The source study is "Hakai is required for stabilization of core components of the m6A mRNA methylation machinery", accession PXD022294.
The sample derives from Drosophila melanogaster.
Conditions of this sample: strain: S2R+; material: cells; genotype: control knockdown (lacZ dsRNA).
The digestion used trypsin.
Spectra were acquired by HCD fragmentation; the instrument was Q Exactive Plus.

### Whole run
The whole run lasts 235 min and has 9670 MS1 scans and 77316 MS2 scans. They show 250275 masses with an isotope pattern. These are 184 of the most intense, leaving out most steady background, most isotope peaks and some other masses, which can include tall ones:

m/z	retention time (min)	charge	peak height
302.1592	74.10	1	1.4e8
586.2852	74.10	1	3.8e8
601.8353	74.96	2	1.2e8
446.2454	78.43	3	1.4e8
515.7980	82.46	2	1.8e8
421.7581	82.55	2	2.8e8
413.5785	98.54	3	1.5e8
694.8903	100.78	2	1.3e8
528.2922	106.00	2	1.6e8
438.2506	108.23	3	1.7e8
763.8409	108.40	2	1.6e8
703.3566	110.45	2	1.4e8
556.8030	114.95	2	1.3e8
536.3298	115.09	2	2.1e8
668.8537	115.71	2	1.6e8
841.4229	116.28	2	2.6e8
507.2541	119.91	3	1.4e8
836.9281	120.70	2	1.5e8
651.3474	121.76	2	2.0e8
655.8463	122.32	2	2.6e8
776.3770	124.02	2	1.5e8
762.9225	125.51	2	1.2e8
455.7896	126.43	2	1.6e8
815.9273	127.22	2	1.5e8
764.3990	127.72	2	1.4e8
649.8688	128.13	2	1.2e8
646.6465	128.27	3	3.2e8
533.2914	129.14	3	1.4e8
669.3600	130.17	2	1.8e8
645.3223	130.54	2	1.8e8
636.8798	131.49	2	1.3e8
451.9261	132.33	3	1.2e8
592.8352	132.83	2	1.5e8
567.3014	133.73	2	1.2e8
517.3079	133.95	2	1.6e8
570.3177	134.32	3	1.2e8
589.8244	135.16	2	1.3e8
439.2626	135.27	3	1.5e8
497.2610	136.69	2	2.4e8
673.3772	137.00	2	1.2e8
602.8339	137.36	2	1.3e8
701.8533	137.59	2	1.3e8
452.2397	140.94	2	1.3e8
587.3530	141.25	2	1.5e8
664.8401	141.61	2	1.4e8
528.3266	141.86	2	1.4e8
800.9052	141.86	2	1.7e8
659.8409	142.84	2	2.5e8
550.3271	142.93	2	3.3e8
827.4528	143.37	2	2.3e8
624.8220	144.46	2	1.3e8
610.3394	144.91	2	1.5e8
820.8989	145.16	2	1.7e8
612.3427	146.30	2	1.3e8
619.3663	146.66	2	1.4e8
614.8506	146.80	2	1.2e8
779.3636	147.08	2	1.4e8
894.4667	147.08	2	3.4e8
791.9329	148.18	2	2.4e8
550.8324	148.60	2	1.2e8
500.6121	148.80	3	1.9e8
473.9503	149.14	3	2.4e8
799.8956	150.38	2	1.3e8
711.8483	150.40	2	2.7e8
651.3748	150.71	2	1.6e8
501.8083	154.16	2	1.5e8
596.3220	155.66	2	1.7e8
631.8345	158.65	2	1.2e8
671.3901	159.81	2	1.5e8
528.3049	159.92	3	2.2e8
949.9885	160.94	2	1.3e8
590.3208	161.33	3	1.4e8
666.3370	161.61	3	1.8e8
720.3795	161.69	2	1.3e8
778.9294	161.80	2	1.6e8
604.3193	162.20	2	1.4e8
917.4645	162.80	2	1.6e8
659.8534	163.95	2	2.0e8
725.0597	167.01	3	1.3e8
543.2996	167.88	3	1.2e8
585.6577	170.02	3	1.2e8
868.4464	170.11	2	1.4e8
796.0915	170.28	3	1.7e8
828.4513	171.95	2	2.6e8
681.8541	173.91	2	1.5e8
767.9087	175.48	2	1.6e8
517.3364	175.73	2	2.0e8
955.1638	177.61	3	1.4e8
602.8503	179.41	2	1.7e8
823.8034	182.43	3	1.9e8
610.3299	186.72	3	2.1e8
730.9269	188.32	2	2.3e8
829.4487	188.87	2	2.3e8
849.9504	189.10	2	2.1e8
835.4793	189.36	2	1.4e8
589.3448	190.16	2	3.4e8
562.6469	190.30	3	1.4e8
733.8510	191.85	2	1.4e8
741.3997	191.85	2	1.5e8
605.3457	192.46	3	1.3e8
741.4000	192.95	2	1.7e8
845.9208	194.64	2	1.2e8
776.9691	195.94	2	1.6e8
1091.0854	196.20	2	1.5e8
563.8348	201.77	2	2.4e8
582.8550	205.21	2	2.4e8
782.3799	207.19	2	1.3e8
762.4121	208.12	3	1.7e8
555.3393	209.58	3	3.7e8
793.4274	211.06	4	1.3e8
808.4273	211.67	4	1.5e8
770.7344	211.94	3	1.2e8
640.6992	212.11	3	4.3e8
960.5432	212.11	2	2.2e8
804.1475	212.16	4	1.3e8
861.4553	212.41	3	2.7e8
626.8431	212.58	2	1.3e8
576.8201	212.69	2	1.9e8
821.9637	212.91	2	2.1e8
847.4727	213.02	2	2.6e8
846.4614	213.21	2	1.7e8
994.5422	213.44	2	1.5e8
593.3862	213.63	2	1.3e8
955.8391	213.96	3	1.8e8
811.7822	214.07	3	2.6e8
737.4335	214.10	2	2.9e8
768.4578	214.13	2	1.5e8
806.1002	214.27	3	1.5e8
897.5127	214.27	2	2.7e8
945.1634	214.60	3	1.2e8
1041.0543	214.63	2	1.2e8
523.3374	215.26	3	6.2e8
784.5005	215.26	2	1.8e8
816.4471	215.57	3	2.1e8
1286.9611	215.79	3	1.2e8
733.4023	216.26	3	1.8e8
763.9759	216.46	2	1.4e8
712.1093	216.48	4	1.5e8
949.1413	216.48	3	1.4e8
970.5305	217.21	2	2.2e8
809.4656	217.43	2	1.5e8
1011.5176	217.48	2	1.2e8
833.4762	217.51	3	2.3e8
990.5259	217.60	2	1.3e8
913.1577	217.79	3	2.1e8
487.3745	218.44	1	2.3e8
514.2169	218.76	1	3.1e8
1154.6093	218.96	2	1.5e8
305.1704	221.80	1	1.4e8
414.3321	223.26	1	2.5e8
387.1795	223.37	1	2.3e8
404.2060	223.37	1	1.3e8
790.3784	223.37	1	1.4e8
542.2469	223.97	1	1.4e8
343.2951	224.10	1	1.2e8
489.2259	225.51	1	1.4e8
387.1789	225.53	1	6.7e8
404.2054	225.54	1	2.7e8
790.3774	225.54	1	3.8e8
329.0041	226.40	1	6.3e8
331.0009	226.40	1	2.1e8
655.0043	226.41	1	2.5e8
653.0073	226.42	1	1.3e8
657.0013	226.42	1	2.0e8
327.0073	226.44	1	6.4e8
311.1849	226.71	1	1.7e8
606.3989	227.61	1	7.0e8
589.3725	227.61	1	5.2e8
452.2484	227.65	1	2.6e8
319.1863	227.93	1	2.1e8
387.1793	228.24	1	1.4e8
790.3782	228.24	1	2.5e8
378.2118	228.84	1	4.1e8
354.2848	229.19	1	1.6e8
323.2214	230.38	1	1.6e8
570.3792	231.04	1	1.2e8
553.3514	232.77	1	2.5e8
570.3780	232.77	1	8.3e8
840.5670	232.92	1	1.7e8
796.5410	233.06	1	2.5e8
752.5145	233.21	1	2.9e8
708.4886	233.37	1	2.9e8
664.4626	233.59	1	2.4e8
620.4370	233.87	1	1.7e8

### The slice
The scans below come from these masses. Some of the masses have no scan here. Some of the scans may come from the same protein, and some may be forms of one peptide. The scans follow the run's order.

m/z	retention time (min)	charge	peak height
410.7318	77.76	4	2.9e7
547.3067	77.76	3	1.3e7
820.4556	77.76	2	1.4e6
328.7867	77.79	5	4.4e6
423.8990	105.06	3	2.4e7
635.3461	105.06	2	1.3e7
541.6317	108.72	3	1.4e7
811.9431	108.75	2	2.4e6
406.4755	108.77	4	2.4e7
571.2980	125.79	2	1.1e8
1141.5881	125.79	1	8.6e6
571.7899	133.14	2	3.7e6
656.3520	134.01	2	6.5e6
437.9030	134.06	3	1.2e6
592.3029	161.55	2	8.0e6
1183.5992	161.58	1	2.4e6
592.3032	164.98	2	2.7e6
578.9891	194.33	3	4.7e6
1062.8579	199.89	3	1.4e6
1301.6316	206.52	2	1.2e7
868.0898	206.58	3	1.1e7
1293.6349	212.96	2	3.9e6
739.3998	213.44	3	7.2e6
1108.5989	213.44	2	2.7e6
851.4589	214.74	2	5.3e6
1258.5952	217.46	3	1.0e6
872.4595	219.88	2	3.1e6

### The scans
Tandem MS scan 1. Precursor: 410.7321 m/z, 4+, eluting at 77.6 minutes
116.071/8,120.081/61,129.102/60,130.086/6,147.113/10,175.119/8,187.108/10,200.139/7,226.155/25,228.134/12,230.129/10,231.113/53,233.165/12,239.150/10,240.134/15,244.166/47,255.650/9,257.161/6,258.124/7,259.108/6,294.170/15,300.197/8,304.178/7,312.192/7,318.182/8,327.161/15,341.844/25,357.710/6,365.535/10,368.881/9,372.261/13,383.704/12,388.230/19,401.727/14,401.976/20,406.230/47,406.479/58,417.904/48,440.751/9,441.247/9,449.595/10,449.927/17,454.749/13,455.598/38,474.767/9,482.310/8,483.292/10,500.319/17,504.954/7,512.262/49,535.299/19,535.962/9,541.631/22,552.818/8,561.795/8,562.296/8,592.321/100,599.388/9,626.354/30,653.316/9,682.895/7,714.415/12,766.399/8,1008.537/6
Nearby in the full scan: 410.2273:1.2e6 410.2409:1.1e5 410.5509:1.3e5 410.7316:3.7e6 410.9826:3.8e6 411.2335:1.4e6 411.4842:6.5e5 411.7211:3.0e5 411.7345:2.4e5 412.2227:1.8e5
Sequence: QFLFRPHDVQKPK
Est. probability: 99%
Peak identities:
- 120.081: imm. F
- 129.102: y1-H2O
- 406.479: p-NH3++++
- 512.262: b8-H2O++
- 417.904: y10+++
- 244.166: y2
- 406.230: p-H2O++++
- 455.598: y11+++
- 626.354: y10++
- 226.155: y2-H2O
- 500.319: y4
- 372.261: y3
- 454.749: b7-H2O++
- 228.134: int VQ
- 714.415: y6
- 147.113: y1
- 483.292: y4-NH3
- 474.767: y8++
- 599.388: y5
- 368.881: y9+++
- 562.296: b9-H2O++ isotope
- 552.818: y9++
- 482.310: y4-H2O
- 561.795: b9-H2O++
- 300.197: y5++
- 304.178: int FR
- 200.139: int VQ-CO
- 682.895: y11++
- 258.124: b2-H2O
- 257.161: int QK
- 130.086: y1-NH3
- 259.108: b2-NH3
- 357.710: y6++

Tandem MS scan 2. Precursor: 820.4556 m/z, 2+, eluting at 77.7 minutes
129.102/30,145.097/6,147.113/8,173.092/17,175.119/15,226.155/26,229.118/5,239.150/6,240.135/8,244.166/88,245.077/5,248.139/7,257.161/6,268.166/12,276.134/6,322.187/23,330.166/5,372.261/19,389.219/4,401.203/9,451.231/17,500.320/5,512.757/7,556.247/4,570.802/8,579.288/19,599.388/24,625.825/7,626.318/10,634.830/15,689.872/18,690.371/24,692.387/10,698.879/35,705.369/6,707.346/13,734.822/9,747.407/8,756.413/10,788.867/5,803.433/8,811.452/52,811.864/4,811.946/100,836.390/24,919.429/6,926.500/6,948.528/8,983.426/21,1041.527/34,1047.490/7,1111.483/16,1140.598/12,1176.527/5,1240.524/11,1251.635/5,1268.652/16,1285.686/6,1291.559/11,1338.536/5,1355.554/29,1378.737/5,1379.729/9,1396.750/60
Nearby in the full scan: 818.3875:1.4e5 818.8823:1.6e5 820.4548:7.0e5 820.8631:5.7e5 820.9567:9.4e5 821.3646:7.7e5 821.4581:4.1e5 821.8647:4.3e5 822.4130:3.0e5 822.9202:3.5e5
The same neutral mass as scan 1, at another charge and at about the same time. Recurring here: that scan's y1, y2, y3, y4 and y5.
Sequence: QFLFRPHDVQKPK
Est. probability: 99%
Peak identities:
- 811.946: p-NH3++
- 244.166: y2
- 1396.750: b11
- 811.452: p-H2O++
- 698.879: b11++
- 1041.527: b8
- 129.102: y1-H2O
- 226.155: y2-H2O
- 599.388: y5
- 690.371: b11-NH3++
- 372.261: y3
- 689.872: b11-H2O++
- 1268.652: b10
- 634.830: b10++
- 1140.598: b9
- 692.387: b5
- 626.318: b10-NH3++
- 1379.729: b11-NH3
- 948.528: y8
- 147.113: y1
- 570.802: b9++
- 747.407: b12++
- 248.139: a2
- 625.825: b10-H2O++
- 512.757: b8-NH3++
- 276.134: b2
- 926.500: b7
- 257.161: int QK
- 705.369: int PHDVQK
- 500.320: y4
- 1378.737: b11-H2O
- 1251.635: b10-NH3
- 389.219: b3
Another precursor seems to contribute: ATIDEQM[Oxidation]EQQEFR/2 at m/z 820.86, with b2 173.092, y1 175.119, y2 322.187, b4 401.203, y3 451.231, y4 579.288, y5 707.346, y6 836.390, y7 983.426, y8 1111.483, y9 1240.524, y10 1355.554

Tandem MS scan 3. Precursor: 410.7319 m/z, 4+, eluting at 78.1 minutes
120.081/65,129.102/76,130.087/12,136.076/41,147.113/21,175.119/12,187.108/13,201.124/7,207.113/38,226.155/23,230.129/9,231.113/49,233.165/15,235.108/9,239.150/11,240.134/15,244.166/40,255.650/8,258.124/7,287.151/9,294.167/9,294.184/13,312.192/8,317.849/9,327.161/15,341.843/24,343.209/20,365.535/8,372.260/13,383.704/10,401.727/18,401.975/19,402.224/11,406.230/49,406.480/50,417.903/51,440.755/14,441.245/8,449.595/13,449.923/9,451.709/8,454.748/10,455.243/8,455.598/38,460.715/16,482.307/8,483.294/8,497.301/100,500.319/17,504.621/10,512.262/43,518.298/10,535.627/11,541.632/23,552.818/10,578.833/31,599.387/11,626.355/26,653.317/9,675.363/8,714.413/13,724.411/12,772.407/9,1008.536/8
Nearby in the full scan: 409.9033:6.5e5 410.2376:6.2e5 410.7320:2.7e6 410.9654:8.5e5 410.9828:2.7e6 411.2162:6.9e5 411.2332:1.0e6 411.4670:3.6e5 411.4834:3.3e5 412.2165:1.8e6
Same precursor as scan 1 and at about the same time. Shared peaks include scan 1's y3, y4, y5, y6, y9++, y10++, y10+++ and y11+++.
Sequence: QFLFRPHDVQKPK
Est. probability: 99%
Peak identities:
- 129.102: y1-H2O
- 120.081: imm. F
- 417.903: y10+++
- 406.480: p-NH3++++
- 406.230: p-H2O++++
- 512.262: b8-H2O++
- 244.166: y2
- 455.598: y11+++
- 626.355: y10++
- 226.155: y2-H2O
- 147.113: y1
- 500.319: y4
- 372.260: y3
- 714.413: y6
- 130.087: y1-NH3
- 599.387: y5
- 552.818: y9++
- 504.621: y12+++
- 454.748: b7-H2O++
- 772.407: b6-NH3
- 483.294: y4-NH3
- 455.243: b7-NH3++
- 482.307: y4-H2O
- 675.363: b5-NH3
- 258.124: b2-H2O

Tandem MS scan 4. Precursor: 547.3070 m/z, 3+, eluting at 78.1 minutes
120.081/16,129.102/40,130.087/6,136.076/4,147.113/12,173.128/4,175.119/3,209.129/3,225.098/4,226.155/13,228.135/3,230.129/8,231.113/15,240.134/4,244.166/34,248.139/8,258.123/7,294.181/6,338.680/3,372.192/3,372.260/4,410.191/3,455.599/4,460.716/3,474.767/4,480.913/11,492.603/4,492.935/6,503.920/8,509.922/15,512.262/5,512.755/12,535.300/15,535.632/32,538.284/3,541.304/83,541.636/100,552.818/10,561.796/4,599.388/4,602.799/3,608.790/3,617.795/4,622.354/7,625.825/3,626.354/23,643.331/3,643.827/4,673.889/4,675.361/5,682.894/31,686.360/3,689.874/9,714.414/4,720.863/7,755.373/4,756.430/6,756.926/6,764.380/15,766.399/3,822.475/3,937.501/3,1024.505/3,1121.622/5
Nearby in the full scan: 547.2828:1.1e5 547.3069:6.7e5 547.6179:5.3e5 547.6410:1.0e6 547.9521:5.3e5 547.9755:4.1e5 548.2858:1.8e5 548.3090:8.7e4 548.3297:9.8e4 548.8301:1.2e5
Same neutral mass as scan 1, at another charge and at about the same time. The peaks in common include scan 1's y3, y5, y6, y8++, y9++, y10++, y11++ and y11+++.
Sequence: QFLFRPHDVQKPK
Est. probability: 99%
Peak identities:
- 541.636: p-NH3+++
- 541.304: p-H2O+++
- 129.102: y1-H2O
- 244.166: y2
- 682.894: y11++
- 626.354: y10++
- 120.081: imm. F
- 226.155: y2-H2O
- 147.113: y1
- 512.755: b8-NH3++
- 552.818: y9++
- 689.874: b11-H2O++
- 248.139: a2
- 258.123: b2-H2O
- 756.926: y12++ isotope
- 130.087: y1-NH3
- 756.430: y12++
- 512.262: b8-H2O++
- 675.361: b5-NH3
- 599.388: y5
- 455.599: y11+++
- 474.767: y8++
- 714.414: y6
- 673.889: y11-H2O++
- 561.796: b9-H2O++
- 372.260: y3
- 228.135: int VQ
- 625.825: b10-H2O++
- 372.192: b3-NH3
- 1024.505: b8-NH3

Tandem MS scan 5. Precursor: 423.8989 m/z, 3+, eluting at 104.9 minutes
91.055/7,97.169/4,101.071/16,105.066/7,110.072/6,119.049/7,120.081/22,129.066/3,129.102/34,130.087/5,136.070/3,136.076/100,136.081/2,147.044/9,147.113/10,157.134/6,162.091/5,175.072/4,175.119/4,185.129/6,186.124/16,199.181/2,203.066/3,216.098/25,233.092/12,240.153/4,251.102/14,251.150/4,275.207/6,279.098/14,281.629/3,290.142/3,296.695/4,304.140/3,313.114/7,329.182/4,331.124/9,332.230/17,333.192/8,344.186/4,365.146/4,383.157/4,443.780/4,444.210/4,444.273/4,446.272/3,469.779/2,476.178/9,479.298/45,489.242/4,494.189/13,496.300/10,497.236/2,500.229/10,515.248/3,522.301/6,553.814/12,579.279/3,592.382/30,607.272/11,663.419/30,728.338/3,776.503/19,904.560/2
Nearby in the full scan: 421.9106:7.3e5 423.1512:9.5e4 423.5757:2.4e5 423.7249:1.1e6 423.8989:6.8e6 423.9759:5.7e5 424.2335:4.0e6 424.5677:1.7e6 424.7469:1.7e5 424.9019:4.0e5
Sequence: YDSQIAIFGKK
Est. probability: 99%
Peak identities:
- 136.076: imm. Y
- 479.298: y4
- 129.102: y1-H2O
- 592.382: y5
- 663.419: y6
- 216.098: int SQ
- 120.081: imm. F
- 776.503: y7
- 332.230: y3
- 101.071: imm. Q
- 186.124: int GK
- 251.102: a2
- 279.098: b2
- 494.189: b4
- 553.814: y10++
- 607.272: b5
- 147.113: y1
- 496.300: y9++
- 331.124: int DSQ
- 476.178: b4-H2O
- 333.192: int FGK
- 313.114: int DSQ-H2O
- 157.134: int IA-CO
- 275.207: y2
- 185.129: int IA
- 130.087: y1-NH3
- 175.072: int DS-CO
- 444.210: int DSQI
- 240.153: y4++
- 329.182: int SQI
- 444.273: y8-NH3++
- 296.695: y5++
- 203.066: int DS
- 579.279: a5
- 904.560: y8

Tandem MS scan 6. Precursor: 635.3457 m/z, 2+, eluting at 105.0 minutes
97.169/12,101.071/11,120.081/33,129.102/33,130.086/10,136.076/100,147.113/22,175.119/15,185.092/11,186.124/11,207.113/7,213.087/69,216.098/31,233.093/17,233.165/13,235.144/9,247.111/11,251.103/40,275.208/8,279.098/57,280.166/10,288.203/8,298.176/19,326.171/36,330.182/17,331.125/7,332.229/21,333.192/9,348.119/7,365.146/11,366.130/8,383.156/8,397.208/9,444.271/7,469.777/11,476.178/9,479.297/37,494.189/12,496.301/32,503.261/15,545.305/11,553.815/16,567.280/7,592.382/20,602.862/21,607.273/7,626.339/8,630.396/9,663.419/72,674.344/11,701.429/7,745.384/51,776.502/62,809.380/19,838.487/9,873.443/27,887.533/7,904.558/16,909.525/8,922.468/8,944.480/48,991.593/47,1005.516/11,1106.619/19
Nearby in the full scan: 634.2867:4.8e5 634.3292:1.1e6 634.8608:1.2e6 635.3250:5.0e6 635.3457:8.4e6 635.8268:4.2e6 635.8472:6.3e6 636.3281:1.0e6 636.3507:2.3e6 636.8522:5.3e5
The same neutral mass as scan 5, in a different charge state and at about the same time. The peaks in common include that scan's y3, y4, y5, y6, y7, y8, y9++ and y10++.
Sequence: YDSQIAIFGKK
Est. probability: 99%
Peak identities:
- 136.076: imm. Y
- 663.419: y6
- 776.502: y7
- 279.098: b2
- 991.593: y9
- 251.103: a2
- 479.297: y4
- 129.102: y1-H2O
- 120.081: imm. F
- 496.301: y9++
- 216.098: int SQ
- 147.113: y1
- 332.229: y3
- 592.382: y5
- 1106.619: y10
- 904.558: y8
- 553.815: y10++
- 494.189: b4
- 186.124: int GK
- 101.071: imm. Q
- 545.305: y10-NH3++
- 130.086: y1-NH3
- 476.178: b4-H2O
- 333.192: int FGK
- 626.339: p-H2O++
- 275.208: y2
- 366.130: b3
- 607.273: b5
- 331.125: int DSQ
- 887.533: y8-NH3
- 348.119: b3-H2O
- 444.271: y8-NH3++

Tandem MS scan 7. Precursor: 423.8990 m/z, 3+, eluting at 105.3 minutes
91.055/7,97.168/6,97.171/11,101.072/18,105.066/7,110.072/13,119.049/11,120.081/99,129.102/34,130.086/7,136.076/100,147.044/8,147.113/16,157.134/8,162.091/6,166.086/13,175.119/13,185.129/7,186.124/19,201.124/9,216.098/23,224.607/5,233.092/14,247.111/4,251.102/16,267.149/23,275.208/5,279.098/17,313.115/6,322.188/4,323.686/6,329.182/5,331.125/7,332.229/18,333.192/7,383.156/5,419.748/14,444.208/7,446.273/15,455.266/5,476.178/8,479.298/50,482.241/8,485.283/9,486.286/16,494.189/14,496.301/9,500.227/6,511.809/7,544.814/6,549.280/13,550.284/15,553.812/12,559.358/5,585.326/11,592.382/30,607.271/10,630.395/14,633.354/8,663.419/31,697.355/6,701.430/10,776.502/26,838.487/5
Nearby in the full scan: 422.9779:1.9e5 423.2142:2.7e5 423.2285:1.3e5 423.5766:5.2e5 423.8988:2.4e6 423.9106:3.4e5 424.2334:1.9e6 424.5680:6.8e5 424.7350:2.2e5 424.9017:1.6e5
The same precursor as scan 5 and at about the same time. Recurring here: that scan's y2, y3, y4, y5, y6, y7, y9++ and y10++.
Sequence: YDSQIAIFGKK
Est. probability: 99%
Peak identities:
- 136.076: imm. Y
- 120.081: imm. F
- 479.298: y4
- 129.102: y1-H2O
- 663.419: y6
- 592.382: y5
- 776.502: y7
- 216.098: int SQ
- 186.124: int GK
- 101.072: imm. Q
- 332.229: y3
- 279.098: b2
- 251.102: a2
- 147.113: y1
- 446.273: int IFGK
- 494.189: b4
- 553.812: y10++
- 607.271: b5
- 496.301: y9++
- 476.178: b4-H2O
- 157.134: int IA-CO
- 185.129: int IA
- 130.086: y1-NH3
- 333.192: int FGK
- 444.208: int DSQI
- 331.125: int DSQ
- 544.814: y10-H2O++
- 313.115: int DSQ-H2O
- 275.208: y2
- 329.182: int SQI

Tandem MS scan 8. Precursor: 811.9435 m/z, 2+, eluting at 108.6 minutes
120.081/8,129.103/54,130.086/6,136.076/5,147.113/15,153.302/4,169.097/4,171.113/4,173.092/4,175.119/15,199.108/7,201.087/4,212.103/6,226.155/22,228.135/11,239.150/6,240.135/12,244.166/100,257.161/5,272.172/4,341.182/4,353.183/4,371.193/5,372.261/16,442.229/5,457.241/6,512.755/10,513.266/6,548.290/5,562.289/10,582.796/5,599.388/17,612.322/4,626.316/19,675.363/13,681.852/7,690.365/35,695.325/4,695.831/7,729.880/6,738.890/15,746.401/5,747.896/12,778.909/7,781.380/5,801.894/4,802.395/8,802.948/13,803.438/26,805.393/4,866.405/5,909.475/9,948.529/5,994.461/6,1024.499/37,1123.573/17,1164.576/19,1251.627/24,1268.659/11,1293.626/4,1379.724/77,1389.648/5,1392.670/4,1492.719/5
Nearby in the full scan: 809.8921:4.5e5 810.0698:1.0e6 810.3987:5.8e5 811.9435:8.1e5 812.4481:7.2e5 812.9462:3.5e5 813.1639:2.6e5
Compared with scan 2, this peptide measures about 17.02 Da lighter. Recurring here: that scan's y1, y2, y3, y5 and y8. Moved by the same mass, divided by the ion's charge: scan 2's b5 to 675.363, b7 to 909.475, b8 to 1024.499, b9 to 1123.573, b9++ to 562.289.
Sequence: [Gln->pyro-Glu]-QFLFRPHDVQKPK
Est. probability: 99%
Peak identities:
- 244.166: y2
- 1379.724: b11
- 129.103: y1-H2O
- 1024.499: b8
- 690.365: b11++
- 803.438: p-NH3++
- 1251.627: b10
- 226.155: y2-H2O
- 626.316: b10++
- 599.388: y5
- 1123.573: b9
- 372.261: y3
- 147.113: y1
- 738.890: b12++
- 675.363: b5
- 228.135: int VQ
- 512.755: b8++
- 562.289: b9++
- 909.475: b7
- 120.081: imm. F
- 681.852: b11-NH3++
- 130.086: y1-NH3
- 729.880: b12-H2O++
- 257.161: int QK
- 948.529: y8

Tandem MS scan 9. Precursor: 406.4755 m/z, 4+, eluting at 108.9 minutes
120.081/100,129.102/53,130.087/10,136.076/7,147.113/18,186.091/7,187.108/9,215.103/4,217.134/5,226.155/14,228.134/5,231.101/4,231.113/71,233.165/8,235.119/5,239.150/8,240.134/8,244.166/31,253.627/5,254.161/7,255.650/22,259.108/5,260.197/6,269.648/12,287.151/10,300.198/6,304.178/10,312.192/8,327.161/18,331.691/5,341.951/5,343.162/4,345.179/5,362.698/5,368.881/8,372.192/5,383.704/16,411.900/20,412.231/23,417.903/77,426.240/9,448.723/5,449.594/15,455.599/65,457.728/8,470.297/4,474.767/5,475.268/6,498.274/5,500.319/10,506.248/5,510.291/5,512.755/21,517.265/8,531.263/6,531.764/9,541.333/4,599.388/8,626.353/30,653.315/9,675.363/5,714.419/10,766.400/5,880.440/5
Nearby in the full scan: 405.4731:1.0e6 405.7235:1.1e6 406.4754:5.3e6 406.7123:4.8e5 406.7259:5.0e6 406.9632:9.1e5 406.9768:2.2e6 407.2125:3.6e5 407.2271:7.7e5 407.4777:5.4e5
Same neutral mass as scan 8, in a different charge state and at about the same time. Shared peaks include that scan's b5, b8++, y1, y2 and y5.
Sequence: [Gln->pyro-Glu]-QFLFRPHDVQKPK
Est. probability: 99%
Peak identities:
- 120.081: imm. F
- 417.903: y10+++
- 231.113: a2
- 455.599: y11+++
- 129.102: y1-H2O
- 244.166: y2
- 626.353: y10++
- 512.755: b8++
- 147.113: y1
- 226.155: y2-H2O
- 130.087: y1-NH3
- 500.319: y4
- 714.419: y6
- 304.178: int FR
- 187.108: int DV-CO
- 426.240: y7++
- 599.388: y5
- 368.881: y9+++
- 254.161: int RP
- 300.198: y5++
- 372.192: b3
- 259.108: b2
- 675.363: b5
- 341.951: y11++++
- 474.767: y8++
- 506.248: int RPHD
- 228.134: int VQ
- 235.119: int PH
- 343.162: int DVQ
- 215.103: int DV

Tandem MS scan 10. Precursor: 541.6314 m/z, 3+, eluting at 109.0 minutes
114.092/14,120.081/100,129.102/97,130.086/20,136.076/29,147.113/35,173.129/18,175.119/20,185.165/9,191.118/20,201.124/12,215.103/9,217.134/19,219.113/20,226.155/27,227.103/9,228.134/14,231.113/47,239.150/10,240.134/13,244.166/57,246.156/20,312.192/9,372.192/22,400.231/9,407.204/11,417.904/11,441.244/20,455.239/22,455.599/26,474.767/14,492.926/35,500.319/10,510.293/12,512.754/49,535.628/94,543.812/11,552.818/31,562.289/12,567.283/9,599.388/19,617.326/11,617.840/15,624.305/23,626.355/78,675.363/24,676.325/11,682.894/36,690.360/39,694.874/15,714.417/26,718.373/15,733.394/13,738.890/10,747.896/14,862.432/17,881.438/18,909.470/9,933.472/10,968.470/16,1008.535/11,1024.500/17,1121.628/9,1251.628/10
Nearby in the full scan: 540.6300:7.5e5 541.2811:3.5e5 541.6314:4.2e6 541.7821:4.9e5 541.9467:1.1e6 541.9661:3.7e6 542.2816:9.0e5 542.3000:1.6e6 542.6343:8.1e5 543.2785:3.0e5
The same neutral mass as scan 8, at another charge and at about the same time. Shared peaks include that scan's b8++, b9++, b10, b11++, b12++, y1, y2 and y5.
Sequence: [Gln->pyro-Glu]-QFLFRPHDVQKPK
Est. probability: 99%
Peak identities:
- 120.081: imm. F
- 129.102: y1-H2O
- 535.628: p-H2O+++
- 626.355: y10++
- 244.166: y2
- 512.754: b8++
- 231.113: a2
- 690.360: b11++
- 682.894: y11++
- 147.113: y1
- 552.818: y9++
- 226.155: y2-H2O
- 455.599: y11+++
- 714.417: y6
- 675.363: b5
- 372.192: b3
- 455.239: b7++
- 130.086: y1-NH3
- 599.388: y5
- 1024.500: b8
- 617.840: y10-NH3++
- 474.767: y8++
- 228.134: int VQ
- 562.289: b9++
- 417.904: y10+++
- 543.812: y9-H2O++
- 738.890: b12++
- 1251.628: b10
- 500.319: y4
- 909.470: b7
- 215.103: int DV

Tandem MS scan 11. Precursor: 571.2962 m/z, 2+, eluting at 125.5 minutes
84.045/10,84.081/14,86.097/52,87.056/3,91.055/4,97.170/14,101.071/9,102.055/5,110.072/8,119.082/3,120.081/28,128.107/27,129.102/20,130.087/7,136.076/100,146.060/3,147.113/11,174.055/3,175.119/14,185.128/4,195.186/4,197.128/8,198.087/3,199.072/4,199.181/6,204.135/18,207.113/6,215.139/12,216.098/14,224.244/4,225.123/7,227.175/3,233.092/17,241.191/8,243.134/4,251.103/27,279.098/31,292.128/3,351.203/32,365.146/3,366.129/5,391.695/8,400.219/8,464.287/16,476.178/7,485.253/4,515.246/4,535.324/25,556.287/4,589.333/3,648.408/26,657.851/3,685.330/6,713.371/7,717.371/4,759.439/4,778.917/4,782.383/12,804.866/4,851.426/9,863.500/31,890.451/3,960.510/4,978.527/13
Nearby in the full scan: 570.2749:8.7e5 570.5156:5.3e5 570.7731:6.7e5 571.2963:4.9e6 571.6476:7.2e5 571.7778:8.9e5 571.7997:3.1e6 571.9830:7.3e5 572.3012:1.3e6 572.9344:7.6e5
Relative to scan 5, this peptide measures about 128.10 Da lighter. Shared peaks include that scan's b2 and y1. Shifted by that mass: scan 5's y3 to 204.135 (y2 here), y4 to 351.203 (y3 here), y5 to 464.287 (y4 here), y6 to 535.324 (y5 here), y7 to 648.408 (y6 here).
Sequence: YDSQIAIFGK
Est. probability: 99%
Peak identities:
- 136.076: imm. Y
- 86.097: imm. L/I
- 351.203: y3
- 863.500: y8
- 279.098: b2
- 120.081: imm. F
- 251.103: a2
- 648.408: y6
- 535.324: y5
- 129.102: y1-H2O
- 204.135: y2
- 464.287: y4
- 84.081: imm. K-NH3
- 216.098: int SQ
- 978.527: y9
- 147.113: y1
- 84.045: imm. Q-NH3
- 101.071: imm. Q
- 400.219: int SQIA
- 130.087: y1-NH3
- 476.178: b4-H2O
- 366.129: b3
- 759.439: y7-NH3
- 960.510: y9-H2O
- 185.128: int IA
- 198.087: int SQ-H2O
Another precursor seems to contribute: EIDPEAFYR/2 at m/z 570.27, with y1 175.119, b2 243.134, y3 485.253, y4 556.287, y5 685.330, y6 782.383

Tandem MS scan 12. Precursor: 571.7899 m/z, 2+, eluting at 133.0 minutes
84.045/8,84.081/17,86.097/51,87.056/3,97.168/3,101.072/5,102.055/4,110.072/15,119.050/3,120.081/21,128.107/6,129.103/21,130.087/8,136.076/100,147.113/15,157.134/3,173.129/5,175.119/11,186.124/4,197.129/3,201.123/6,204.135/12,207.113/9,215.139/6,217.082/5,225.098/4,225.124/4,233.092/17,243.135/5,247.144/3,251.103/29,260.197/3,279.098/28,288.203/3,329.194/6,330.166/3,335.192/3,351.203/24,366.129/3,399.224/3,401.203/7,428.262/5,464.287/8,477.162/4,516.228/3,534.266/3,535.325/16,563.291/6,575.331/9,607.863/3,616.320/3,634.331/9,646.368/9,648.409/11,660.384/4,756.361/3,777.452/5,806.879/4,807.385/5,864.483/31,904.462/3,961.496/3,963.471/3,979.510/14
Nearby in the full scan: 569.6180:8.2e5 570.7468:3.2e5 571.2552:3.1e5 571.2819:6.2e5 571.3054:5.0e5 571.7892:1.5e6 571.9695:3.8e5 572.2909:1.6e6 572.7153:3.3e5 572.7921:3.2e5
Relative to scan 11, this peptide measures about 0.99 Da heavier. Recurring here: that scan's b2, b3, y1, y2, y3, y4, y5 and y6. Moved by the same mass: that scan's y8 to 864.483, y9 to 979.510.
Sequence: YDSQ[Deamidated]IAIFGK
Est. probability: 99%
Peak identities:
- 136.076: imm. Y
- 86.097: imm. L/I
- 864.483: y8
- 251.103: a2
- 279.098: b2
- 351.203: y3
- 129.103: y1-H2O
- 120.081: imm. F
- 84.081: imm. K-NH3
- 535.325: y5
- 147.113: y1
- 979.510: y9
- 204.135: y2
- 648.409: y6
- 464.287: y4
- 130.087: y1-NH3
- 401.203: int SQ[Deamidated]IA
- 215.139: int Q[Deamidated]I-CO
- 777.452: y7
- 217.082: int SQ[Deamidated]
- 243.135: int Q[Deamidated]I
- 477.162: b4-H2O
- 186.124: y2-H2O
- 366.129: b3
- 330.166: int SQ[Deamidated]I
- 961.496: y9-H2O

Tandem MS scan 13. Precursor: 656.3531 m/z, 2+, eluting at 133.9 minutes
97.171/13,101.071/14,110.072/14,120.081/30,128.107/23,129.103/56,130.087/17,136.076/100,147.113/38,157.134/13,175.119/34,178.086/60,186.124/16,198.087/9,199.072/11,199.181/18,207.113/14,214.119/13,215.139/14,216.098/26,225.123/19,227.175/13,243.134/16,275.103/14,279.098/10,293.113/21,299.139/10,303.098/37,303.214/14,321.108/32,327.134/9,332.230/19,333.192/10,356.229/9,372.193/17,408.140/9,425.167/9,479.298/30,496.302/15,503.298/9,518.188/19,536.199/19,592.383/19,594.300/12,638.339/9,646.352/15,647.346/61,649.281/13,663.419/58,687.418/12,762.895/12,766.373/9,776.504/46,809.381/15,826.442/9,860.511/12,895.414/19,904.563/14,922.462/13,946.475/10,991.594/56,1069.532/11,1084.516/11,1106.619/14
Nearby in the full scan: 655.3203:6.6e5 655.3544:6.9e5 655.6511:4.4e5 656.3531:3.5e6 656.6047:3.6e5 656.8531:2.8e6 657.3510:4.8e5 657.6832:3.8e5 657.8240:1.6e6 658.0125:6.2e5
Relative to scan 6, this peptide measures about 42.01 Da heavier. Recurring here: that scan's y4, y5, y6, y7, y8, y9, y9++ and y10. Shifted by that mass: scan 6's b2 to 321.108, b3 to 408.140, b4 to 536.199, b5 to 649.281.
Sequence: [Acetyl]-YDSQIAIFGKK
Est. probability: 90%
Peak identities:
- 136.076: imm. Y
- 647.346: p-H2O++
- 178.086: a1
- 663.419: y6
- 129.103: y1-H2O
- 991.594: y9
- 776.504: y7
- 147.113: y1
- 303.098: b2-H2O
- 321.108: b2
- 479.298: y4
- 120.081: imm. F
- 216.098: int SQ
- 293.113: a2
- 332.230: y3
- 518.188: b4-H2O
- 536.199: b4
- 592.383: y5
- 130.087: y1-NH3
- 186.124: int GK
- 496.302: y9++
- 904.563: y8
- 101.071: imm. Q
- 1106.619: y10
- 649.281: b5
- 333.192: int FGK
- 198.087: int SQ-H2O
- 408.140: b3

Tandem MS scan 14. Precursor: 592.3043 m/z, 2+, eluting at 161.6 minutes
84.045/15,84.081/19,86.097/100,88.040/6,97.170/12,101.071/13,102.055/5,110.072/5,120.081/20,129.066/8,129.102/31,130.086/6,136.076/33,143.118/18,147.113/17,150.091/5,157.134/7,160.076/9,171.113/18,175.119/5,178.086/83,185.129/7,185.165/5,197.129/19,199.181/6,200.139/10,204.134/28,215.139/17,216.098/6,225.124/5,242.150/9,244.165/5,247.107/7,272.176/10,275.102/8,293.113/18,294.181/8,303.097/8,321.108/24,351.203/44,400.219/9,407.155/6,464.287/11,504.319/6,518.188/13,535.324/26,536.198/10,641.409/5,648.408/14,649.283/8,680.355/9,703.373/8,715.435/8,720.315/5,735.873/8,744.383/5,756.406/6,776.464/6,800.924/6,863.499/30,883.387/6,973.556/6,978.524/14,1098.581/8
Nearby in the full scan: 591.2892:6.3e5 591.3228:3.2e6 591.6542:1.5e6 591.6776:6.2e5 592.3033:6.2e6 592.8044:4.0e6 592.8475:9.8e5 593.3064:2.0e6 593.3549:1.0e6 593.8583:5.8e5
Against scan 11, this peptide measures about 42.02 Da heavier. The peaks in common include scan 11's y1, y2, y3, y4, y5, y6, y8 and y9. Shifted by that mass: scan 11's b2 to 321.108.
Sequence: [Acetyl]-YDSQIAIFGK
Est. probability: 85%
Peak identities:
- 86.097: imm. L/I
- 178.086: a1
- 351.203: y3
- 136.076: imm. Y
- 129.102: y1-H2O
- 863.499: y8
- 204.134: y2
- 535.324: y5
- 321.108: b2
- 120.081: imm. F
- 84.081: imm. K-NH3
- 293.113: a2
- 147.113: y1
- 84.045: imm. Q-NH3
- 978.524: y9
- 648.408: y6
- 518.188: b4-H2O
- 101.071: imm. Q
- 464.287: y4
- 536.198: b4
- 242.150: int QI
- 400.219: int SQIA
- 303.097: b2-H2O
- 649.283: b5
- 185.129: int IA
- 157.134: int IA-CO
- 776.464: y7
- 216.098: int SQ
- 88.040: imm. D
- 130.086: y1-NH3
- 720.315: b6

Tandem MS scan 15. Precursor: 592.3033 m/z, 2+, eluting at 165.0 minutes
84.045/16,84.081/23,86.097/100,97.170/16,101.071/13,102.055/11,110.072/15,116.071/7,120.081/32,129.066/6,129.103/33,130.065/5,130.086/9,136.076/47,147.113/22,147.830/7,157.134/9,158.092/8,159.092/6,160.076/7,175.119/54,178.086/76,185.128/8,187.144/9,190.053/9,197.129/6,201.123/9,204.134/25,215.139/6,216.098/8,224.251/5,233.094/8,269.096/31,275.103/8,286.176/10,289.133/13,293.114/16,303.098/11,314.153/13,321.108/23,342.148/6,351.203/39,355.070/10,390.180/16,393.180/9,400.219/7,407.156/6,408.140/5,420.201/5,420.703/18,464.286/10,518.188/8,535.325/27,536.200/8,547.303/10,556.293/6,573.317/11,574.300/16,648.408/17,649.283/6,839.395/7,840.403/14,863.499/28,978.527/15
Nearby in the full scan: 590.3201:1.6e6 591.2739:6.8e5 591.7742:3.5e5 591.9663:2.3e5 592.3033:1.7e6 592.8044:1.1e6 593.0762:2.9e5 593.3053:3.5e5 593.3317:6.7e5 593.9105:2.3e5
Same precursor as scan 14, but 3 min later. Shared peaks include scan 14's y1, y2, y3, y4, y5, y6, y8 and y9.
Sequence: [Acetyl]-YDSQIAIFGK
Est. probability: 85%
Peak identities:
- 86.097: imm. L/I
- 178.086: a1
- 136.076: imm. Y
- 351.203: y3
- 129.103: y1-H2O
- 120.081: imm. F
- 863.499: y8
- 535.325: y5
- 204.134: y2
- 84.081: imm. K-NH3
- 321.108: b2
- 147.113: y1
- 648.408: y6
- 293.114: a2
- 84.045: imm. Q-NH3
- 978.527: y9
- 101.071: imm. Q
- 303.098: b2-H2O
- 464.286: y4
- 157.134: int IA-CO
- 130.086: y1-NH3
- 185.128: int IA
- 518.188: b4-H2O
- 536.200: b4
- 216.098: int SQ
- 400.219: int SQIA
- 649.283: b5
- 408.140: b3

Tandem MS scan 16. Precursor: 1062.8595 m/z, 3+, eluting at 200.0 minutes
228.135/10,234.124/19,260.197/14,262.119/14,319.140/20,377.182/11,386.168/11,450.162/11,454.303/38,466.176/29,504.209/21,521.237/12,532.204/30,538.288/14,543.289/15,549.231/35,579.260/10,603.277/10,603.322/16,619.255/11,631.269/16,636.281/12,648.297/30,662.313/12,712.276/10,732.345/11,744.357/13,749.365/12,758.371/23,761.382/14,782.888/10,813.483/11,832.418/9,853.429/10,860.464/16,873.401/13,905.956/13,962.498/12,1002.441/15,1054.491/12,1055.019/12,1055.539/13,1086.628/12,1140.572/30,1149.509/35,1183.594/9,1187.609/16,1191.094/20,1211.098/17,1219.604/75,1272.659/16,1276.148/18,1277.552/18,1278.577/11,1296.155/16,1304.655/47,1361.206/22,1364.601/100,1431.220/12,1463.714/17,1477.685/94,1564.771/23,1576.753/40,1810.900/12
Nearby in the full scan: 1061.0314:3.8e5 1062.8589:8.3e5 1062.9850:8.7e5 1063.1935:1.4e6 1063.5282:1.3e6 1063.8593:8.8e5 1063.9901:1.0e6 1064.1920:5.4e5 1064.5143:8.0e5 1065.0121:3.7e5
Sequence: NFGM[Oxidation]LGLGTGNGQIFVTDM[Oxidation]DLIEKSNLNR
Est. probability: 99%
Peak identities:
- 1219.604: y22++
- 1304.655: y24++
- 1140.572: y20++
- 466.176: b4
- 1564.771: y13
- 1361.206: y25++
- 1191.094: y21++
- 319.140: b3
- 234.124: a2
- 1276.148: y23++
- 1211.098: y22-NH3++
- 1463.714: y12
- 1296.155: y24-NH3++
- 1187.609: y22-CH4SO++
- 860.464: y7
- 603.322: y5
- 1272.659: y24-CH4SO++
- 262.119: b2
- 905.956: y15++
- 636.281: b6
- 1810.900: y15
- 749.365: b7
- 1086.628: y9
- 962.498: y16++
- 619.255: b6-NH3
- 732.345: b7-NH3
- 782.888: y13++
- 579.260: b5
- 228.135: int NL
- 832.418: y14++
Another precursor seems to contribute: VGDNYVLSQFEDGYYDLK/2 at m/z 1062.99, with y2 260.197, b4 386.168, y4 538.288, b5 549.231, b6 648.297, y6 758.371, b7 761.382, y7 873.401, y8 1002.441, y9 1149.509, y11 1364.601, y12 1477.685, y13 1576.753

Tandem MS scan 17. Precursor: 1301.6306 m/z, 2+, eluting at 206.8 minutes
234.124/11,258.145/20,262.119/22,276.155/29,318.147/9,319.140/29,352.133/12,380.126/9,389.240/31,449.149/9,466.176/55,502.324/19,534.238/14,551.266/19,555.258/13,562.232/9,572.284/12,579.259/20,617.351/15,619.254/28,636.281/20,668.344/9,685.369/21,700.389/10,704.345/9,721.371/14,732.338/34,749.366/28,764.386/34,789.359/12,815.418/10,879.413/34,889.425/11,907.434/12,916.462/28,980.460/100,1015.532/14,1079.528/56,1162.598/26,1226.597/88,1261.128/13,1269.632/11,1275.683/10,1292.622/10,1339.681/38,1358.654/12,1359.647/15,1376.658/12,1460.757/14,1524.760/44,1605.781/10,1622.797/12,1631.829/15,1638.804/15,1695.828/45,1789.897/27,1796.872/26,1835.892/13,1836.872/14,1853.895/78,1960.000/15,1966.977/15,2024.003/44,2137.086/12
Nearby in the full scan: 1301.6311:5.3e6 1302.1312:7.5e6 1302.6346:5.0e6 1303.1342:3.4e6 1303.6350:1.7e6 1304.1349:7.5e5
Relative to scan 16, this peptide measures about 584.31 Da lighter. Recurring here: that scan's b2, b3, b4, b5, b6 and b7. Shifted by that mass: scan 16's y7 to 276.155 (y2 here), y9 to 502.324 (y4 here), y12 to 879.413 (y7 here), y13 to 980.460 (y8 here), y15 to 1226.597 (y10 here).
Sequence: NFGM[Oxidation]LGLGTGNGQIFVTDM[Oxidation]DLIEK
Est. probability: 99%
Peak identities:
- 980.460: y8
- 1226.597: y10
- 1853.895: y17
- 1079.528: y9
- 466.176: b4
- 1695.828: y15
- 2024.003: y19
- 1524.760: y13
- 1339.681: y11
- 764.386: y6
- 879.413: y7
- 732.338: b7-NH3
- 389.240: y3
- 276.155: y2
- 319.140: b3
- 916.462: y8-CH4SO
- 619.254: b6-NH3
- 749.366: b7
- 1789.897: y17-CH4SO
- 1162.598: y10-CH4SO
- 1796.872: y16
- 262.119: b2
- 685.369: b7-CH4SO
- 258.145: y2-H2O
- 579.259: b5
- 636.281: b6
- 502.324: y4
- 551.266: a5
- 1960.000: y19-CH4SO
- 1966.977: y18
- 1638.804: y14
- 617.351: y5
- 1359.647: b14-NH3
- 1631.829: y15-CH4SO
- 1836.872: y17-NH3
- 1460.757: y13-CH4SO
- 1015.532: y9-CH4SO
- 721.371: a7
- 1835.892: y17-H2O
- 352.133: int FGM[Oxidation]
- 1376.658: b14
- 572.284: b6-CH4SO
- 2137.086: y20
- 789.359: b8-NH3
- 907.434: b9
- 1622.797: b16
- 1358.654: b14-H2O
- 234.124: a2
- 1269.632: p-CH4SO++
- 889.425: b9-H2O
- 700.389: y6-CH4SO
- 1605.781: b16-NH3
- 815.418: y7-CH4SO
- 1292.622: p-H2O++
- 1275.683: y11-CH4SO
- 449.149: b4-NH3
- 318.147: int GM[Oxidation]L
- 562.232: b5-NH3

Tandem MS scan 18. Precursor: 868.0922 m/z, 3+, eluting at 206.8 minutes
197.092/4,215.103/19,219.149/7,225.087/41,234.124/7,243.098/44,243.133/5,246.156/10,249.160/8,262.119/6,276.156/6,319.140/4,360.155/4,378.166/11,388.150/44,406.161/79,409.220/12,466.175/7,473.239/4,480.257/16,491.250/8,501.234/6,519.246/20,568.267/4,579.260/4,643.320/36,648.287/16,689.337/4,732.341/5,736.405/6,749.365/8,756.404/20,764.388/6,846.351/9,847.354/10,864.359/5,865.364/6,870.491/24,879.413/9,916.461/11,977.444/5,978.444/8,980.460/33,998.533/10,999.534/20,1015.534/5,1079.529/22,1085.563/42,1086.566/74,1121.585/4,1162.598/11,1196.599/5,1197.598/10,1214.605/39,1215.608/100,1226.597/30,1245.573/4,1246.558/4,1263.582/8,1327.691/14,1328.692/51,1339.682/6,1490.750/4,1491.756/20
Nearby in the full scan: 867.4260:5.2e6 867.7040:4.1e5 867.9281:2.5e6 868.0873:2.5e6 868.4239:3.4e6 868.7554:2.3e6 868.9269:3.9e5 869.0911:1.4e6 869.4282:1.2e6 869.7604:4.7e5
The same neutral mass as scan 17, in a different charge state and at about the same time. The peaks in common include scan 17's b7, y2, y6, y7, y8, y9, y10 and y11.
Sequence: NFGM[Oxidation]LGLGTGNGQIFVTDM[Oxidation]DLIEK
Est. probability: 99%
Peak identities:
- 980.460: y8
- 1226.597: y10
- 1079.529: y9
- 1162.598: y10-CH4SO
- 916.461: y8-CH4SO
- 879.413: y7
- 1263.582: b13
- 749.365: b7
- 234.124: a2
- 466.175: b4
- 276.156: y2
- 1339.682: y11
- 764.388: y6
- 262.119: b2
- 732.341: b7-NH3
- 1015.534: y9-CH4SO
- 1245.573: b13-H2O
- 1246.558: b13-NH3
- 319.140: b3
- 579.260: b5

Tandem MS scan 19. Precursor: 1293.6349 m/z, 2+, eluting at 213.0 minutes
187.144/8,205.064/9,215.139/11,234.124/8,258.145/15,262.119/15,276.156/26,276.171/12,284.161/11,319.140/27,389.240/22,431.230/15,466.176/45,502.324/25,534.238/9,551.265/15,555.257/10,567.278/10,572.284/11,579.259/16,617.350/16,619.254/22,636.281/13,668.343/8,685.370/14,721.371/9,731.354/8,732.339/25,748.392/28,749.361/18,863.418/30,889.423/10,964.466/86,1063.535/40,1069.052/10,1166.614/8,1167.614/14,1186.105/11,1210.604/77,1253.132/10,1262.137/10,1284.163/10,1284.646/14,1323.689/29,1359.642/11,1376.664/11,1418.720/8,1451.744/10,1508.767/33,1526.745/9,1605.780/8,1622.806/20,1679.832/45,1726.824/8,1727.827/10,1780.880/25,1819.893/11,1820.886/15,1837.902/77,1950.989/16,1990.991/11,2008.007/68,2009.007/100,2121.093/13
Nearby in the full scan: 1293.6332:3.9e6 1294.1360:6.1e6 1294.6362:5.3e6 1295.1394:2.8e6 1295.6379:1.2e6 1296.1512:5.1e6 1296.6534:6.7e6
Against scan 17, this peptide measures about 15.99 Da lighter. Shared peaks include scan 17's b6, b7, b14, b16, y2, y3, y4 and y5. Moved by the same mass: scan 17's y6 to 748.392, y7 to 863.418, y9 to 1063.535, y10 to 1210.604, y11 to 1323.689.
Sequence: NFGM[Oxidation]LGLGTGNGQIFVTDMDLIEK
Est. probability: 99%
Peak identities:
- 2009.007: y19 isotope
- 1837.902: y17
- 1210.604: y10
- 2008.007: y19
- 466.176: b4
- 1679.832: y15
- 1063.535: y9
- 1508.767: y13
- 863.418: y7
- 1323.689: y11
- 748.392: y6
- 319.140: b3
- 276.156: y2
- 1780.880: y16
- 502.324: y4
- 732.339: b7-NH3
- 619.254: b6-NH3
- 389.240: y3
- 1622.806: b16
- 749.361: b7
- 617.350: y5
- 579.259: b5
- 1950.989: y18
- 258.145: y2-H2O
- 551.265: a5
- 1820.886: y17-H2O isotope
- 431.230: int M[Oxidation]LGL
- 262.119: b2
- 685.370: b7-CH4SO
- 2121.093: y20
- 636.281: b6
- 1819.893: y17-H2O
- 1359.642: b14-NH3
- 1990.991: y19-NH3
- 1376.664: b14
- 572.284: b6-CH4SO
- 1451.744: y12
- 889.423: b9-H2O
- 721.371: a7
- 205.064: int GM[Oxidation]
- 1605.780: b16-NH3
- 234.124: a2
- 731.354: b7-H2O

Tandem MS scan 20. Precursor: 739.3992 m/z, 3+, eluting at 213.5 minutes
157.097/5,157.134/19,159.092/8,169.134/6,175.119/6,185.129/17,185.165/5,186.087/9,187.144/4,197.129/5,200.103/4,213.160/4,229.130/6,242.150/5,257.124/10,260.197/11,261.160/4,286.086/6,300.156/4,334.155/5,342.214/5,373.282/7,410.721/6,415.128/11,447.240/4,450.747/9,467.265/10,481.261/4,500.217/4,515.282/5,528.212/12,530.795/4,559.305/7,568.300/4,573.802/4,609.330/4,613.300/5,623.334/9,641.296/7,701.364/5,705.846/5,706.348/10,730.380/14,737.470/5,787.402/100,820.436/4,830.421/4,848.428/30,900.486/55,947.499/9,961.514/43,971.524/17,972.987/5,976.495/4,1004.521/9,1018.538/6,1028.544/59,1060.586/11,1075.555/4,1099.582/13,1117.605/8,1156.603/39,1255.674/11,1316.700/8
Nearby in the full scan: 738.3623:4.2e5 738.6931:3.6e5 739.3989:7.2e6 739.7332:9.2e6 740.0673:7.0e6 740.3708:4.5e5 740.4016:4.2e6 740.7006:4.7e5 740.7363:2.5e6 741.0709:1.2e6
Sequence: LADSKWFIVGAGAIGC[Nethylmaleimide]ELLK
Est. probability: 99%
Peak identities:
- 787.402: y6
- 1028.544: y9
- 900.486: y7
- 961.514: b8
- 1156.603: y11
- 848.428: b7
- 157.134: a2
- 185.129: b2
- 971.524: y8
- 730.380: y5
- 1099.582: y10
- 528.212: int IGC[Nethylmaleimide]E
- 1060.586: b9
- 1255.674: y12
- 260.197: y2
- 415.128: int GC[Nethylmaleimide]E
- 257.124: int GAGA
- 186.087: int GAG
- 623.334: b12++
- 450.747: y7++
- 159.092: imm. W
- 1117.605: b10
- 1316.700: b13
- 373.282: y3
- 559.305: b10++
- 286.086: int GC[Nethylmaleimide]
- 185.165: int IV-CO
- 701.364: b6
- 157.097: int VG
- 334.155: int WF
- 242.150: int GAI
- 515.282: b5
- 261.160: int FI
- 213.160: int IV
- 481.261: b8++
- 187.144: y3++
- 530.795: b9++
- 830.421: b7-H2O
- 200.103: int AGA
- 447.240: int WFI
- 820.436: a7
- 300.156: b3

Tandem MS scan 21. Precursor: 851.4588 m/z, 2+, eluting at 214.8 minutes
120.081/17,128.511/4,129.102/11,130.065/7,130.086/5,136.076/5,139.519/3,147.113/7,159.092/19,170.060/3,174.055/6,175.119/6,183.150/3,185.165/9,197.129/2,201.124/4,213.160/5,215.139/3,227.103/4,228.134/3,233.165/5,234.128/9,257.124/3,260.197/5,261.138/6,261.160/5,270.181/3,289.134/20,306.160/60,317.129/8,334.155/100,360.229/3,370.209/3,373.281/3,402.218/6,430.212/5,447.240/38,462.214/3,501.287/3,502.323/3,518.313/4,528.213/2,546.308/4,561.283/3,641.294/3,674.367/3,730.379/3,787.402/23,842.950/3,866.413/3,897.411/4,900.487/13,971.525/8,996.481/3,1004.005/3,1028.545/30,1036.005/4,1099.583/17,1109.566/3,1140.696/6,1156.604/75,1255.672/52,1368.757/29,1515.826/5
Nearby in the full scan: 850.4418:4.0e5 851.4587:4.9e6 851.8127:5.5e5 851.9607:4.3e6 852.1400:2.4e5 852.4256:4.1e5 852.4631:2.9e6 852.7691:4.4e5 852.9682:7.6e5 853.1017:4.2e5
Compared with scan 20, the neutral mass is about 514.27 Da lighter. The peaks in common include scan 20's y5, y6, y7, y8, y9, y10, y11 and y12. Moved by the same mass: scan 20's b7 to 334.155 (b2 here), b8 to 447.240 (b3 here), b9 to 546.308 (b4 here).
Sequence: WFIVGAGAIGC[Nethylmaleimide]ELLK
Est. probability: 99%
Peak identities:
- 334.155: b2
- 1156.604: y11
- 306.160: a2
- 1255.672: y12
- 447.240: b3
- 1028.545: y9
- 1368.757: y13
- 787.402: y6
- 159.092: imm. W
- 120.081: imm. F
- 1099.583: y10
- 900.487: y7
- 129.102: y1-H2O
- 185.165: int IV-CO
- 971.525: y8
- 147.113: y1
- 261.160: int FI
- 260.197: y2
- 213.160: int IV
- 233.165: int FI-CO
- 130.086: y1-NH3
- 1515.826: y14
- 546.308: b4
- 518.313: a4
- 842.950: p-NH3++
- 674.367: b6
- 730.379: y5
- 360.229: int FIV
- 270.181: int IVG
- 373.281: y3
- 502.323: y4
- 257.124: int GAGA
- 228.134: int VGA
- 528.213: int IGC[Nethylmaleimide]E

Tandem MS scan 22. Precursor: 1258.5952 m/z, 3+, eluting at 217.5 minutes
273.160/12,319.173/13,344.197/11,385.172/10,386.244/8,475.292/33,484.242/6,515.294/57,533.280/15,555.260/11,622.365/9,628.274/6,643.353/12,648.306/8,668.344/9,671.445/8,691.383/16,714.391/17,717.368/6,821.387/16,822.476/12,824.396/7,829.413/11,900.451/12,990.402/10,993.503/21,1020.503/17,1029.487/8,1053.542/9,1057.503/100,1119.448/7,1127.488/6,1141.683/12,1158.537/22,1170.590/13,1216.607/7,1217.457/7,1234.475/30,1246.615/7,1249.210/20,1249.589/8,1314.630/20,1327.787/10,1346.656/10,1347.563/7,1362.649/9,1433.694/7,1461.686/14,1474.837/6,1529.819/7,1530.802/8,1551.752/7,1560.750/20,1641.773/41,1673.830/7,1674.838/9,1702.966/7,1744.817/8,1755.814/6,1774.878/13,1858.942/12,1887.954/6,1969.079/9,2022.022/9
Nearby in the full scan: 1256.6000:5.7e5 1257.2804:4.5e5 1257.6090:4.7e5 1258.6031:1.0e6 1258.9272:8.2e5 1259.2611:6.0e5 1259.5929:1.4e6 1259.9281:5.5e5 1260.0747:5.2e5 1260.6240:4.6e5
Sequence: FTPIYQW[Trp->Kynurenin]LYFDALEC[Nethylmaleimide]LPTEGVEEADAQPVGSR
Est. probability: 35%
Peak identities:
- 515.294: y5
- 1641.773: y16
- 1158.537: y11
- 1314.630: y13
- 714.391: y7
- 821.387: y16++
- 1461.686: b11-NH3
- 319.173: y3
- 900.451: y9
- 643.353: y6
- 829.413: y8
- 385.172: int PTEG
- 1346.656: b10-NH3
- 1053.542: b8
- 1029.487: y10
- 1216.607: b9
- 484.242: int PTEGV

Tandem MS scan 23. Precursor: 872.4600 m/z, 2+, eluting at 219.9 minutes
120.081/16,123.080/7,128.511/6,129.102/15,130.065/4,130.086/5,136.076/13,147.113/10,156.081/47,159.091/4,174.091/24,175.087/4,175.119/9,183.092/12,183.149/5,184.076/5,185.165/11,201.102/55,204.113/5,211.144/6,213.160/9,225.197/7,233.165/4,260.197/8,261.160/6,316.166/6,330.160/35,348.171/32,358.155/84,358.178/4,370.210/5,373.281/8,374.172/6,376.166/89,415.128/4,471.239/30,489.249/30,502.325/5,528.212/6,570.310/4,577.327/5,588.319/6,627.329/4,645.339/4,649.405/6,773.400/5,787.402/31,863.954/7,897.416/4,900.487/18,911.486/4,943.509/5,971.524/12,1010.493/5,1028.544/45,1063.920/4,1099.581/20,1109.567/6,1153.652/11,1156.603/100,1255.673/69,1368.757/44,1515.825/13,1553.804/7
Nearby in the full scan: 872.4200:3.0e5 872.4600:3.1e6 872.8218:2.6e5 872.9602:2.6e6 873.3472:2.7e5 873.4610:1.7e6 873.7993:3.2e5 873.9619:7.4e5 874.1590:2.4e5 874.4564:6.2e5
Relative to scan 21, this peptide measures about 42.00 Da heavier. Shared peaks include that scan's y7, y8, y9, y10, y11, y12, y13 and y14. Shifted by that mass: scan 21's b2 to 376.166, b3 to 489.249, b4 to 588.319.
Sequence: [Acetyl]-WFIVGAGAIGC[Nethylmaleimide]ELLK
Est. probability: 80%
Peak identities:
- 1156.603: y11
- 376.166: b2
- 358.155: b2-H2O
- 1255.673: y12
- 201.102: a1
- 1028.544: y9
- 1368.757: y13
- 348.171: a2
- 787.402: y6
- 471.239: b3-H2O
- 489.249: b3
- 1099.581: y10
- 900.487: y7
- 120.081: imm. F
- 129.102: y1-H2O
- 1515.825: y14
- 971.524: y8
- 185.165: int IV-CO
- 147.113: y1
- 213.160: int IV
- 260.197: y2
- 373.281: y3
- 863.954: p-NH3++
- 261.160: int FI
- 528.212: int IGC[Nethylmaleimide]E
- 588.319: b4
- 502.325: y4
- 773.400: b7
- 130.086: y1-NH3
- 627.329: b5-H2O
- 233.165: int FI-CO
- 645.339: b5
- 159.091: imm. W
- 415.128: int GC[Nethylmaleimide]E
- 570.310: b4-H2O

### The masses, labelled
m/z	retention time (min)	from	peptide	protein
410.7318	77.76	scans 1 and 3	QFLFRPHDVQKPK	Uba1
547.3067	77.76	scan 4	QFLFRPHDVQKPK	Uba1
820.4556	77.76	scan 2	QFLFRPHDVQKPK	Uba1
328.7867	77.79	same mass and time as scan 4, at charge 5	QFLFRPHDVQKPK	Uba1
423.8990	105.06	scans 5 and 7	YDSQIAIFGKK	Uba1
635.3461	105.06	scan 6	YDSQIAIFGKK	Uba1
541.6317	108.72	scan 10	[Gln->pyro-Glu]-QFLFRPHDVQKPK	Uba1
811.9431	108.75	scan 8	[Gln->pyro-Glu]-QFLFRPHDVQKPK	Uba1
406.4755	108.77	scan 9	[Gln->pyro-Glu]-QFLFRPHDVQKPK	Uba1
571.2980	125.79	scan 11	YDSQIAIFGK	Uba1
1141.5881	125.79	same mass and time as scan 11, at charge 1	YDSQIAIFGK	Uba1
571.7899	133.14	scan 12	YDSQ[Deamidated]IAIFGK	Uba1
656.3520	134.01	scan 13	[Acetyl]-YDSQIAIFGKK	Uba1
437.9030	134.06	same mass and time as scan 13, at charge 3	[Acetyl]-YDSQIAIFGKK	Uba1
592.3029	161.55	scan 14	[Acetyl]-YDSQIAIFGK	Uba1
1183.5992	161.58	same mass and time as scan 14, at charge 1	[Acetyl]-YDSQIAIFGK	Uba1
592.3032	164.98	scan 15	[Acetyl]-YDSQIAIFGK	Uba1
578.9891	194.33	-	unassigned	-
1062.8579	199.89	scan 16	NFGM[Oxidation]LGLGTGNGQIFVTDM[Oxidation]DLIEKSNLNR	Uba1
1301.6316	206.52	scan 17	NFGM[Oxidation]LGLGTGNGQIFVTDM[Oxidation]DLIEK	Uba1
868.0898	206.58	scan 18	NFGM[Oxidation]LGLGTGNGQIFVTDM[Oxidation]DLIEK	Uba1
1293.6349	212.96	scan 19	NFGM[Oxidation]LGLGTGNGQIFVTDMDLIEK	Uba1
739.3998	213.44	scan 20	LADSKWFIVGAGAIGC[Nethylmaleimide]ELLK	Uba1
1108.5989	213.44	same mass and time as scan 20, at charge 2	LADSKWFIVGAGAIGC[Nethylmaleimide]ELLK	Uba1
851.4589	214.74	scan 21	WFIVGAGAIGC[Nethylmaleimide]ELLK	Uba1
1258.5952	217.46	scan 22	FTPIYQW[Trp->Kynurenin]LYFDALEC[Nethylmaleimide]LPTEGVEEADAQPVGSR (only a guess)	Uba1, if the peptide is right
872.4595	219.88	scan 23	[Acetyl]-WFIVGAGAIGC[Nethylmaleimide]ELLK (uncertain)	Uba1, if the peptide is right

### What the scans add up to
- Scans 1, 2, 3, 4, 5, 6, 7, 8, 9, 10, 11, 12, 13, 14, 15, 16, 17, 18, 19, 20 and 21: 7 peptides of E1 ubiquitin-activating enzyme (Uba1, Q8T0L3). These scans cover residues 587-597 and 602-663 of its 1191 residues. Scans 22 and 23 may belong here too.